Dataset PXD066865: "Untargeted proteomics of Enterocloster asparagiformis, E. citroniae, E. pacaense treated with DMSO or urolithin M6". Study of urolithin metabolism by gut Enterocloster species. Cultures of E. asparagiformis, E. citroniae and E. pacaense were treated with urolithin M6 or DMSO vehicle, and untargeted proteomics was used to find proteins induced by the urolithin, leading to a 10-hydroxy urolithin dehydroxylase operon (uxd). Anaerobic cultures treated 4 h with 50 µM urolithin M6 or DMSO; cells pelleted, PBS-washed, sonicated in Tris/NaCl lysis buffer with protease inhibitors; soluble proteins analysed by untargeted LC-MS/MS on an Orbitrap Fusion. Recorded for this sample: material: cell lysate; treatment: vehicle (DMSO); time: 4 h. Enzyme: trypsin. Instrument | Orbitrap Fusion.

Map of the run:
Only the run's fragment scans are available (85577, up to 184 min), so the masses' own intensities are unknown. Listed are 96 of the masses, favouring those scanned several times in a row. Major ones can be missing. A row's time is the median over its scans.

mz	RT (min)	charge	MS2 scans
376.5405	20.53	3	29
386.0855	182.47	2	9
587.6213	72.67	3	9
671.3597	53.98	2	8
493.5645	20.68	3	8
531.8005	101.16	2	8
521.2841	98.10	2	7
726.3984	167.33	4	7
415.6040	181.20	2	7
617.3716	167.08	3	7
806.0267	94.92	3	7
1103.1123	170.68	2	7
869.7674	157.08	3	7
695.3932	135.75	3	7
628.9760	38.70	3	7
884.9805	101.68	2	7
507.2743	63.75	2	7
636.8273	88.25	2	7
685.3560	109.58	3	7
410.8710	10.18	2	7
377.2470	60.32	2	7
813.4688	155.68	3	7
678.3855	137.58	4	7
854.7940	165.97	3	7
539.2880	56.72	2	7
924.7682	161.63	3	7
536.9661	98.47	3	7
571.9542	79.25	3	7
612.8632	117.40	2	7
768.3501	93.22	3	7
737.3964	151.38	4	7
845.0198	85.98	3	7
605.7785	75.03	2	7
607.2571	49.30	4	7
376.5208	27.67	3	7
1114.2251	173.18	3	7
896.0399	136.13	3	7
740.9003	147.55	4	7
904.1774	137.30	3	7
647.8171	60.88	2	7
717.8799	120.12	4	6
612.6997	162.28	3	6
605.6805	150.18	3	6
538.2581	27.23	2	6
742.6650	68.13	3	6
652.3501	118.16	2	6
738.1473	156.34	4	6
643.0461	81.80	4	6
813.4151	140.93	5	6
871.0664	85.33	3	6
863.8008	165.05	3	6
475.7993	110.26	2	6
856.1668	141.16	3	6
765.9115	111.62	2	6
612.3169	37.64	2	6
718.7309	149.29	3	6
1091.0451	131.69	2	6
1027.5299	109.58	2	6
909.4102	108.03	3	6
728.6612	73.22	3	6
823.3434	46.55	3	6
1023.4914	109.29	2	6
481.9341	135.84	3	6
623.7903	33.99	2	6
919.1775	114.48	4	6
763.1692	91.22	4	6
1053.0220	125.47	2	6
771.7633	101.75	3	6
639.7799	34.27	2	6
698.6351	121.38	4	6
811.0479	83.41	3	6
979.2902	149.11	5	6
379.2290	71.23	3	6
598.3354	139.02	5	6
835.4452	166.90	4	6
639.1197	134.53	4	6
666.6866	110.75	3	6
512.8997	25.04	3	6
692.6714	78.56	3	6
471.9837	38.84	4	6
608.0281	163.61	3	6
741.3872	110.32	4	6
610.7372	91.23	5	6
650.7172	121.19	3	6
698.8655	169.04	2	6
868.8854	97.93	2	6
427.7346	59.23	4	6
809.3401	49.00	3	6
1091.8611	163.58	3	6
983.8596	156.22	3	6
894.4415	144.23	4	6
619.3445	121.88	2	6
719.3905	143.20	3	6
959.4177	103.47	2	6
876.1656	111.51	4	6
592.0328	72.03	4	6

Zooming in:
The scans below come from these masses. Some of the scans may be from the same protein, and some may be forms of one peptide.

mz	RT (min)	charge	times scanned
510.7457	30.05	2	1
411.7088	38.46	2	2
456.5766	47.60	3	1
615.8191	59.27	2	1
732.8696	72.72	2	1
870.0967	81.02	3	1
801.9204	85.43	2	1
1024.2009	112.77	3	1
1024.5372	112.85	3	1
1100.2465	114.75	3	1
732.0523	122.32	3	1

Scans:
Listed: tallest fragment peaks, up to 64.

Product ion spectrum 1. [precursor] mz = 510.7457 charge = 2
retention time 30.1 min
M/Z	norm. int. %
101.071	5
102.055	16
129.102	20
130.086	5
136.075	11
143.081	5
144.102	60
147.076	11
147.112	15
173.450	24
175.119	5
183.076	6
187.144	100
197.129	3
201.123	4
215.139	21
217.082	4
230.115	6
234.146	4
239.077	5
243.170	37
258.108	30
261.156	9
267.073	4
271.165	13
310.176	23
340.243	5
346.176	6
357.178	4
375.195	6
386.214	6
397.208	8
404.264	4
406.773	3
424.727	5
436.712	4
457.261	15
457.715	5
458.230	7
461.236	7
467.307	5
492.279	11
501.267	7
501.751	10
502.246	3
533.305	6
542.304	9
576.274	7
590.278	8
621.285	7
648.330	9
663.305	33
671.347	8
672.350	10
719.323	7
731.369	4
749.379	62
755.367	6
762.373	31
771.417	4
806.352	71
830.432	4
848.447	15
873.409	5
Proposed sequence: TISEEAENK (near certain, 99%)
Source protein: TRAP transporter substrate-binding protein (WMQ36_03985, A0ABV1D3F5, Enterocloster hominis)
Labelled peaks: {"a(2)+": 187.144, "y(7)+": 806.352, "b(2)+": 215.139, "y(1)-H2O+": 129.102, "imm. E": 102.055, "y(1)+": 147.112, "y(2)+": 261.156, "y(5)+": 590.278, "y(6)+": 719.323, "y(4)+": 461.236, "y(1)-NH3+": 130.086, "b(2)-H2O+": 197.129}

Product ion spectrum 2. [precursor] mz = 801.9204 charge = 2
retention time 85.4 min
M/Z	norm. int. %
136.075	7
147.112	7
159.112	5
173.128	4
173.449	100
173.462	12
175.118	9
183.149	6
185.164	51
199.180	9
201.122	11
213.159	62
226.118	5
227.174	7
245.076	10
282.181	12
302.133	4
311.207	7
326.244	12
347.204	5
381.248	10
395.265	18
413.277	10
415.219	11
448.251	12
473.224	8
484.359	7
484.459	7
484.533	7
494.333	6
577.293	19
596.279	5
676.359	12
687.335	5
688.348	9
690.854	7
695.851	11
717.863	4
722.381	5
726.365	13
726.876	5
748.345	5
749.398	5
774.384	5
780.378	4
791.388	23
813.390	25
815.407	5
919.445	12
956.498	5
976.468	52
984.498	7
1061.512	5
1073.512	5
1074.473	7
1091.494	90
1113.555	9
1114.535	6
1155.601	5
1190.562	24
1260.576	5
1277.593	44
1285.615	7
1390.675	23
Proposed sequence: VILSVDGQDVETTAR (near certain, 99%)
Source protein: a variant or close relative of Vanomycin resistance protein VanB (GPL26_24065, A0A3E2VBX5, Enterocloster citroniae)
Labelled peaks: {"y(10)+": 1091.494, "b(2)+": 213.159, "y(9)+": 976.468, "a(2)+": 185.164, "y(12)+": 1277.593, "y(11)+": 1190.562, "y(7)+": 791.388, "y(13)+": 1390.675, "y(5)+": 577.293, "b(4)-H2O+": 395.265, "b(3)+": 326.244, "y(6)+": 676.359, "y(8)+": 919.445, "y(4)+": 448.251, "int. LS": 201.122, "int. LSVD": 415.219, "b(4)+": 413.277, "y(1)+": 175.118, "int. IL-CO": 199.180, "y(10)-NH3+": 1074.473, "int. IL": 227.174, "b(5)-H2O+": 494.333, "y(12)-NH3+": 1260.576, "y(13)-NH3++": 687.335, "y(3)+": 347.204, "int. LS-CO": 173.128, "int. SVD": 302.133}

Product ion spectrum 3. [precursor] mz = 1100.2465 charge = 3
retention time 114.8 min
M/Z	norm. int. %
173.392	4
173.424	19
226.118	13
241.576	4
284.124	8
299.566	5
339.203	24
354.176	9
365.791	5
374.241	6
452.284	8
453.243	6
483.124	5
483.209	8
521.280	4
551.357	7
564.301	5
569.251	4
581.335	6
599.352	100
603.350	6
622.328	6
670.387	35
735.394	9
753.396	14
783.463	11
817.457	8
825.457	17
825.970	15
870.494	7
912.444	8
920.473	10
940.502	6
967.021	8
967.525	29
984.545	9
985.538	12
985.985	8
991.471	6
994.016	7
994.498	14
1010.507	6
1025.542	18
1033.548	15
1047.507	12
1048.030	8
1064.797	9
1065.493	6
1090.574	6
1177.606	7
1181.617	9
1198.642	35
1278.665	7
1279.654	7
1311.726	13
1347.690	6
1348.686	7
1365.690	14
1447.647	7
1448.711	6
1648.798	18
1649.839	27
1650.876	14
Proposed sequence: KVEFVSETIGSTSPGEPQLIVDNSLAPGAQVK as its M+1 isotope (near certain, 99%)
Source protein: a variant or close relative of Vanomycin resistance protein VanB (GPL26_24065, A0A3E2VBX5, Enterocloster citroniae)
Labelled peaks: {"y(6)+": 599.352, "y(7)+": 670.387, "y(12)+": 1198.642, "y(10)-NH3+": 967.525, "b(3)-H2O+": 339.203, "b(16)+": 1648.798, "y(16)++": 825.457, "b(9)+": 1033.548, "b(13)+": 1365.690, "y(13)+": 1311.726, "int. PQ": 226.118, "y(8)+": 783.463, "b(8)+": 920.473, "int. PGAQ": 354.176, "y(10)+": 984.545, "y(12)-NH3+": 1181.617, "int. PGE": 284.124, "int. PQLI": 452.284, "y(19)++": 967.021, "b(11)+": 1177.606, "b(13)-H2O+ isotope": 1348.686, "int. PQLIV": 551.357, "b(19)++": 994.016, "y(9)+": 870.494, "b(12)+": 1278.665, "b(5)+": 603.350, "b(10)+": 1090.574, "int. PGAQV": 453.243, "b(13)-H2O+": 1347.690, "y(3)+": 374.241}

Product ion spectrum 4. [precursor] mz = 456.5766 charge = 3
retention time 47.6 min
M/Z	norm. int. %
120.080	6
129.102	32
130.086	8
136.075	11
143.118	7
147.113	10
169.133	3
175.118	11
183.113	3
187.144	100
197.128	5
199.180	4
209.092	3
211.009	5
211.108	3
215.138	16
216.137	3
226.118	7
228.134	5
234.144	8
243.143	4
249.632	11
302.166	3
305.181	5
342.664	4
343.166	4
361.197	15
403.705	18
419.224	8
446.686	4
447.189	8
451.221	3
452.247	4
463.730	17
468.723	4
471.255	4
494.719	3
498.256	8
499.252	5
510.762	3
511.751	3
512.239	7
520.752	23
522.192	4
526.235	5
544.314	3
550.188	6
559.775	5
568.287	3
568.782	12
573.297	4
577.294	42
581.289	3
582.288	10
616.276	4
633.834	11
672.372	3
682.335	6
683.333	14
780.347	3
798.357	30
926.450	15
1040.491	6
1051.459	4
Proposed sequence: TLLNKDTYNASK (near certain, 99%)
Source protein: Vanomycin resistance protein VanB (GPL26_24065, A0A3E2VBX5, Enterocloster citroniae)
Labelled peaks: {"a(2)+": 187.144, "y(10)++": 577.294, "y(1)-H2O+": 129.102, "y(7)+": 798.357, "y(9)++": 520.752, "y(8)++": 463.730, "b(2)+": 215.138, "y(8)+": 926.450, "y(6)+": 683.333, "y(10)-NH3++": 568.782, "imm. Y": 136.075, "y(11)++": 633.834, "y(1)+": 147.113, "y(5)+": 582.288, "y(1)-NH3+": 130.086, "y(2)+": 234.144, "y(4)+": 419.224, "y(9)-NH3++": 512.239, "y(9)+": 1040.491, "int. LN": 228.134, "b(2)-H2O+": 197.128, "y(3)+": 305.181, "int. LNKD": 471.255, "int. NK": 243.143, "y(10)-H2O++": 568.287, "y(7)-H2O+": 780.347, "y(9)-H2O++": 511.751}

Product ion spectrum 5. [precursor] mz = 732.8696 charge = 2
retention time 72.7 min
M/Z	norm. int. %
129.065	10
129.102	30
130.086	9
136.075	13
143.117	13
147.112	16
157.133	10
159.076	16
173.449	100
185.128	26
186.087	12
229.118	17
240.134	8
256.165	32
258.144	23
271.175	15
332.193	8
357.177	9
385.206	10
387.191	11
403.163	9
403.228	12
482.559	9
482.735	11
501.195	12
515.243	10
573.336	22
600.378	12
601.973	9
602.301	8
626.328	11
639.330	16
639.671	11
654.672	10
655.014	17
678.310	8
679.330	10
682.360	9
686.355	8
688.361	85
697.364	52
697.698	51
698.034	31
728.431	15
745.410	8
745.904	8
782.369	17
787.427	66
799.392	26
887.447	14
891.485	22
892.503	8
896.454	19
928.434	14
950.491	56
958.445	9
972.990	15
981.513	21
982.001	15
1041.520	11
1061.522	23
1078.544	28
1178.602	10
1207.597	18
Proposed sequence: SAVEQYVN[Deamidated]GLAGQK (near certain, 99%)
Source protein: Vanomycin resistance protein VanB (GPL26_24065, A0A3E2VBX5, Enterocloster citroniae)
Labelled peaks: {"y(7)+": 688.361, "y(8)+": 787.427, "y(9)+": 950.491, "y(1)-H2O+": 129.102, "y(10)+": 1078.544, "b(3)+": 258.144, "y(10)-NH3+": 1061.522, "y(6)+": 573.336, "y(11)+": 1207.597, "y(1)+": 147.112, "b(2)+": 159.076, "imm. Y": 136.075, "y(4)+": 403.228, "b(4)+": 387.191, "int. VN[Deamidated]GL": 385.206, "b(5)+": 515.243, "y(1)-NH3+": 130.086, "int. VEQ": 357.177, "y(3)+": 332.193, "b(6)+": 678.310, "b(3)-H2O+": 240.134}

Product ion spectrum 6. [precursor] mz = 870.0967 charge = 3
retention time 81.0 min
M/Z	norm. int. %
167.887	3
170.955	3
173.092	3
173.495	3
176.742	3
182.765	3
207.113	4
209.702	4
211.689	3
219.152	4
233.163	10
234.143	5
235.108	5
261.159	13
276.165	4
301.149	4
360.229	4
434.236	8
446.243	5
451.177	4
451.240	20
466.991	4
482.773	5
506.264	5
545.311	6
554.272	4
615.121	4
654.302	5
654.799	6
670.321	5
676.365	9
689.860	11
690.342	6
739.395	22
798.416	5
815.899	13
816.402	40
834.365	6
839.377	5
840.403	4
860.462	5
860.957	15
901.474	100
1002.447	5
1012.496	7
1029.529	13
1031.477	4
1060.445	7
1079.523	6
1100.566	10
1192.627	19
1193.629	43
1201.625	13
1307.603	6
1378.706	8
Proposed sequence: VKEFVDTQC[+58.0055]QAVTAQPQDATITR as its M+1 isotope (very likely, 90%)
Source protein: Vanomycin resistance protein VanB (GPL26_24065, A0A3E2VBX5, Enterocloster citroniae)
Labelled peaks: {"y(8)+": 901.474, "y(8)++": 451.240, "y(11)+": 1201.625, "y(9)+": 1029.529, "y(10)+": 1100.566, "y(6)+": 676.365, "y(9)-NH3+": 1012.496, "b(11)+": 1307.603, "b(11)++ isotope": 654.799, "b(11)++": 654.302, "y(9)-H2O++": 506.264, "y(2)+": 276.165, "int. TAQ": 301.149}

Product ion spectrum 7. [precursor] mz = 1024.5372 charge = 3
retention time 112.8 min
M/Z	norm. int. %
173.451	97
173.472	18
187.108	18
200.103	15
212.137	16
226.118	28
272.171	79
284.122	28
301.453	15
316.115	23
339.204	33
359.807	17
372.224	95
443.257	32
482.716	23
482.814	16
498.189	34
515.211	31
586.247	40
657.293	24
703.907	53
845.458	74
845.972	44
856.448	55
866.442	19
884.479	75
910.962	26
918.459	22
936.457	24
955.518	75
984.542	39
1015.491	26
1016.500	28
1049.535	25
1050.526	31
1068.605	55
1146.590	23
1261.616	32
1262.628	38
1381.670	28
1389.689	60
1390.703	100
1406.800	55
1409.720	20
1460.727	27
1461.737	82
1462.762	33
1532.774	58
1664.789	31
Proposed sequence: KVEYVSETLGSTSPGEPQLIVDNALAPGAK as its M+1 isotope (very likely, 90%)
Source protein: Vanomycin resistance protein VanB (GPL26_24065, A0A3E2VBX5, Enterocloster citroniae)
Labelled peaks: {"y(4)+": 372.224, "b(14)-NH3+": 1461.737, "y(10)+": 955.518, "y(17)++": 845.458, "b(27)-H2O++": 1389.689, "y(11)+": 1068.605, "y(9)+": 856.448, "y(14)+": 1406.800, "y(14)++": 703.907, "b(29)++": 1462.762, "b(3)-H2O+": 339.204, "y(5)+": 443.257, "b(16)+": 1664.789, "b(13)+": 1381.670, "int. PQ": 226.118, "int. PGE": 284.122, "b(14)-H2O+": 1460.727, "b(9)+": 1049.535, "b(8)+": 936.457, "b(8)-H2O+": 918.459, "int. VS": 187.108}

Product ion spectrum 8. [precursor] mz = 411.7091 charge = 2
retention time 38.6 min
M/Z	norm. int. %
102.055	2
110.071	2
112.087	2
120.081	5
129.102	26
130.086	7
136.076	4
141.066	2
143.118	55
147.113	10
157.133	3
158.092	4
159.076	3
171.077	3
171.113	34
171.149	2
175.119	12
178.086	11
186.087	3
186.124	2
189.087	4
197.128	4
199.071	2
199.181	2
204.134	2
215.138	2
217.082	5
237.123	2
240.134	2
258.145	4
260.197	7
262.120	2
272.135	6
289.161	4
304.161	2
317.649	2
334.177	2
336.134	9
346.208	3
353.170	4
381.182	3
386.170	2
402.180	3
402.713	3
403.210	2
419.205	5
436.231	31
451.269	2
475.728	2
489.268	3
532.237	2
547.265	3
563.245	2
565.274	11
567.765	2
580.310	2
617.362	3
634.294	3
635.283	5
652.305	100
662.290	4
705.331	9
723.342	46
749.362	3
Proposed sequence: VASEFNR (near certain, 99%)
Source protein: TRAP transporter substrate-binding protein (WMQ36_03985, A0ABV1D3F5, Enterocloster hominis)
Labelled peaks: {"y(5)+": 652.305, "a(2)+": 143.118, "y(6)+": 723.342, "b(2)+": 171.113, "y(3)+": 436.231, "y(1)+": 175.119, "y(4)+": 565.274, "y(6)-H2O+": 705.331, "y(2)-NH3+": 272.135, "int. SE": 217.082, "y(5)-NH3+": 635.283, "imm. F": 120.081, "y(3)-NH3+": 419.205, "int. SE-CO": 189.087, "y(1)-NH3+": 158.092, "y(6)-H2O++": 353.170, "y(2)+": 289.161, "b(3)+": 258.145, "y(5)-H2O+": 634.294, "int. AS": 159.076, "y(4)-H2O+": 547.265, "imm. E": 102.055, "int. AS-H2O": 141.066, "y(5)-H2O++": 317.649, "b(3)-H2O+": 240.134, "int. SE-H2O": 199.071, "imm. R-NH3": 112.087, "int. FN": 262.120}

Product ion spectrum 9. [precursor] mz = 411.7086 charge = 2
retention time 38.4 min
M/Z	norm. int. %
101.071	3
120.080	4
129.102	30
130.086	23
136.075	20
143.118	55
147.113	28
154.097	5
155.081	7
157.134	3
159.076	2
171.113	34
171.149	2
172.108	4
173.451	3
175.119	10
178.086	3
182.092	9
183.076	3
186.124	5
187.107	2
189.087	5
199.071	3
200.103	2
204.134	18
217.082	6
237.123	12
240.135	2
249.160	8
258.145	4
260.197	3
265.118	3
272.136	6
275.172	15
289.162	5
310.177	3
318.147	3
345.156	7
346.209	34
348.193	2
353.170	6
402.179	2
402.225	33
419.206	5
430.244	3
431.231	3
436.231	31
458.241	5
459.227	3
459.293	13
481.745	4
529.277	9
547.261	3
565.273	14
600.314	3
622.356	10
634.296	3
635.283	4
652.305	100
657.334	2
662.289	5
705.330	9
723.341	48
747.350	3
Same precursor as scan 8 and at about the same time. The peaks in common include that scan's b(2)+, b(3)+, y(1)+, y(2)+, y(3)+, y(4)+, y(5)+ and y(6)+.
Proposed sequence: VASEFNR (near certain, 99%)
Source protein: TRAP transporter substrate-binding protein (WMQ36_03985, A0ABV1D3F5, Enterocloster hominis)
Labelled peaks: {"y(5)+": 652.305, "a(2)+": 143.118, "y(6)+": 723.341, "b(2)+": 171.113, "y(3)+": 436.231, "y(4)+": 565.273, "y(1)+": 175.119, "y(6)-H2O+": 705.330, "int. SE": 217.082, "y(2)-NH3+": 272.136, "y(6)-H2O++": 353.170, "y(2)+": 289.162, "int. SE-CO": 189.087, "y(3)-NH3+": 419.206, "b(3)+": 258.145, "y(5)-NH3+": 635.283, "imm. F": 120.080, "y(5)-H2O+": 634.296, "int. SE-H2O": 199.071, "y(4)-H2O+": 547.261, "int. AS": 159.076, "b(3)-H2O+": 240.135}

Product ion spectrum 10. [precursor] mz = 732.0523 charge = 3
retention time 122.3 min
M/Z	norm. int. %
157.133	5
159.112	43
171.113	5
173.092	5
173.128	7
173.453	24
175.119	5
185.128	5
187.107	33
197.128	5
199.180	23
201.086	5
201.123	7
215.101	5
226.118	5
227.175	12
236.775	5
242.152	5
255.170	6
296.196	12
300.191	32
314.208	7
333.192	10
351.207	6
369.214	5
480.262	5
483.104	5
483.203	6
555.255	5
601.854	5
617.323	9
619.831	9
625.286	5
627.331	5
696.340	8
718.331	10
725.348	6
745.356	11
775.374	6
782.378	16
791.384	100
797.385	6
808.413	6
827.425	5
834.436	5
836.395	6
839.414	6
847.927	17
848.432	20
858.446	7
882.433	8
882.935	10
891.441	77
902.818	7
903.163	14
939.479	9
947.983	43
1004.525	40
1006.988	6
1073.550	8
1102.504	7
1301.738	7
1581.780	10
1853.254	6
Proposed sequence: SVLLSIPYTFANRDHFWK (very likely, 90%)
Source protein: TRAP transporter substrate-binding protein (WMQ36_03985, A0ABV1D3F5, Enterocloster hominis)
Labelled peaks: {"y(12)++": 791.384, "y(14)++": 891.441, "y(15)++": 947.983, "a(2)+": 159.112, "y(16)++": 1004.525, "b(2)+": 187.107, "b(3)+": 300.191, "int. LL-CO": 199.180, "y(13)++ isotope": 848.432, "y(13)++": 847.927, "y(12)-H2O++": 782.378, "int. LL": 227.175, "int. LLS-H2O": 296.196, "y(14)-NH3++": 882.935, "y(2)+": 333.192, "y(4)+": 617.323, "y(15)-NH3++": 939.479, "y(14)-H2O++": 882.433, "int. LS": 201.123, "int. LLS": 314.208, "int. LS-CO": 173.128, "y(13)-NH3++": 839.414, "y(3)+": 480.262}

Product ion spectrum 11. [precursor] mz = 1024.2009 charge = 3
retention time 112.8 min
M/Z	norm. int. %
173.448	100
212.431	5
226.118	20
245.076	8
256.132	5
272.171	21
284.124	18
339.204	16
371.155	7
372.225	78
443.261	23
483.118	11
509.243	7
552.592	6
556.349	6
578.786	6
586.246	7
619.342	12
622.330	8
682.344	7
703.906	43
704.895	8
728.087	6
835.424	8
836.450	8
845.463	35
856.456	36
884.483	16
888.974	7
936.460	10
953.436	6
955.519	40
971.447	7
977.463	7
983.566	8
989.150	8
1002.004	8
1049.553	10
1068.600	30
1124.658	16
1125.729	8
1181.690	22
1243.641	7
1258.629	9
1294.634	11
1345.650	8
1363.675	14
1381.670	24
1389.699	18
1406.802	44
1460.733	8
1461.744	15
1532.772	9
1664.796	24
Proposed sequence: KVEYVSETLGSTSPGEPQLIVDNALAPGAK (very likely, 90%)
Source protein: Vanomycin resistance protein VanB (GPL26_24065, A0A3E2VBX5, Enterocloster citroniae)
Labelled peaks: {"y(4)+": 372.225, "y(14)+": 1406.802, "y(14)++": 703.906, "y(10)+": 955.519, "y(9)+": 856.456, "y(17)++": 845.463, "y(11)+": 1068.600, "b(13)+": 1381.670, "b(16)+": 1664.796, "y(5)+": 443.261, "y(12)+": 1181.690, "int. PQ": 226.118, "b(27)-H2O++": 1389.699, "int. PGE": 284.124, "b(3)-H2O+": 339.204, "b(13)-H2O+": 1363.675, "b(5)+": 619.342, "b(12)+": 1294.634, "b(8)+": 936.460, "b(9)+": 1049.553, "y(17)-H2O++": 836.450, "b(19)++": 1002.004, "b(7)+": 835.424, "b(14)-H2O+": 1460.733, "b(13)-H2O++": 682.344, "y(18)++": 888.974, "int. SPGE": 371.155, "y(6)+": 556.349}

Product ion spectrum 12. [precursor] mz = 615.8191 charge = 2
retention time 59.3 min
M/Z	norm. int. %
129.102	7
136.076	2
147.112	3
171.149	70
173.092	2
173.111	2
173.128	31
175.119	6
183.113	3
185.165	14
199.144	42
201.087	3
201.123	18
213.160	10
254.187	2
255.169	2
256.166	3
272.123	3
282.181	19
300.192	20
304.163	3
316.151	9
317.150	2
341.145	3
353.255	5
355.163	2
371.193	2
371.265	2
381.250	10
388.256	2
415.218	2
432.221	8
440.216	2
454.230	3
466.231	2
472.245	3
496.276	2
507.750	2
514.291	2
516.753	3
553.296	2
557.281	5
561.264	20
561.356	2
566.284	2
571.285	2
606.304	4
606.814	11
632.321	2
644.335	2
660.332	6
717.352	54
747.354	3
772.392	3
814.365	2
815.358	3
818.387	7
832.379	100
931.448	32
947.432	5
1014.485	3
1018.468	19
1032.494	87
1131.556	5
Proposed sequence: VVTVDGVEQER (near certain, 99%)
Source protein: Vanomycin resistance protein VanB (GPL26_24065, A0A3E2VBX5, Enterocloster citroniae)
Labelled peaks: {"y(7)+": 832.379, "y(9)+": 1032.494, "a(2)+": 171.149, "y(6)+": 717.352, "b(2)+": 199.144, "y(8)+": 931.448, "int. VT-CO": 173.128, "b(3)+": 300.192, "y(4)+": 561.264, "b(3)-H2O+": 282.181, "int. VT": 201.123, "parent-H2O++": 606.814, "b(4)-H2O+": 381.250, "int. TVD": 316.151, "y(3)+": 432.221, "y(1)+": 175.119, "y(5)+": 660.332, "y(10)-H2O++": 557.281, "y(10)+": 1131.556, "y(7)-NH3+": 815.358, "y(2)+": 304.163, "y(9)-H2O+": 1014.485, "int. VT-H2O": 183.113, "int. VDG": 272.123, "y(9)++": 516.753, "y(7)-H2O+": 814.365, "b(5)-H2O+": 496.276, "b(5)+": 514.291, "int. VTVD": 415.218, "b(6)-H2O+": 553.296, "y(8)++": 466.231, "int. VDGV": 371.193, "y(10)++": 566.284, "y(9)-H2O++": 507.750}

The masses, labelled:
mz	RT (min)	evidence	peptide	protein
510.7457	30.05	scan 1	TISEEAENK	TRAP transporter substrate-binding protein (A0ABV1D3F5)
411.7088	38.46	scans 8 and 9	VASEFNR	TRAP transporter substrate-binding protein (A0ABV1D3F5)
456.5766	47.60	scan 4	TLLNKDTYNASK	Vanomycin resistance protein VanB (A0A3E2VBX5)
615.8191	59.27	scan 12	VVTVDGVEQER	Vanomycin resistance protein VanB (A0A3E2VBX5)
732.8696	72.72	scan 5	SAVEQYVN[Deamidated]GLAGQK	Vanomycin resistance protein VanB (A0A3E2VBX5)
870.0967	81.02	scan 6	VKEFVDTQC[+58.0055]QAVTAQPQDATITR as its M+1 isotope	Vanomycin resistance protein VanB (A0A3E2VBX5)
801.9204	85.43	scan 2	VILSVDGQDVETTAR	a variant or close relative of Vanomycin resistance protein VanB (A0A3E2VBX5)
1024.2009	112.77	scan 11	KVEYVSETLGSTSPGEPQLIVDNALAPGAK	Vanomycin resistance protein VanB (A0A3E2VBX5)
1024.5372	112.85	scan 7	KVEYVSETLGSTSPGEPQLIVDNALAPGAK as its M+1 isotope	Vanomycin resistance protein VanB (A0A3E2VBX5)
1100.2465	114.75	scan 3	KVEFVSETIGSTSPGEPQLIVDNSLAPGAQVK as its M+1 isotope	a variant or close relative of Vanomycin resistance protein VanB (A0A3E2VBX5)
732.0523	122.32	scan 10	SVLLSIPYTFANRDHFWK	TRAP transporter substrate-binding protein (A0ABV1D3F5)

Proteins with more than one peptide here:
- Scans 1, 8, 9 and 10: 3 peptides of TRAP transporter substrate-binding protein (WMQ36_03985, A0ABV1D3F5, Enterocloster hominis). These scans cover residues 76-93 and 238-253 of its 301 residues.
- Scans 2, 3, 4, 5, 6, 7, 11 and 12: 7 peptides of Vanomycin resistance protein VanB (GPL26_24065, A0A3E2VBX5, Enterocloster citroniae) or of its close relatives.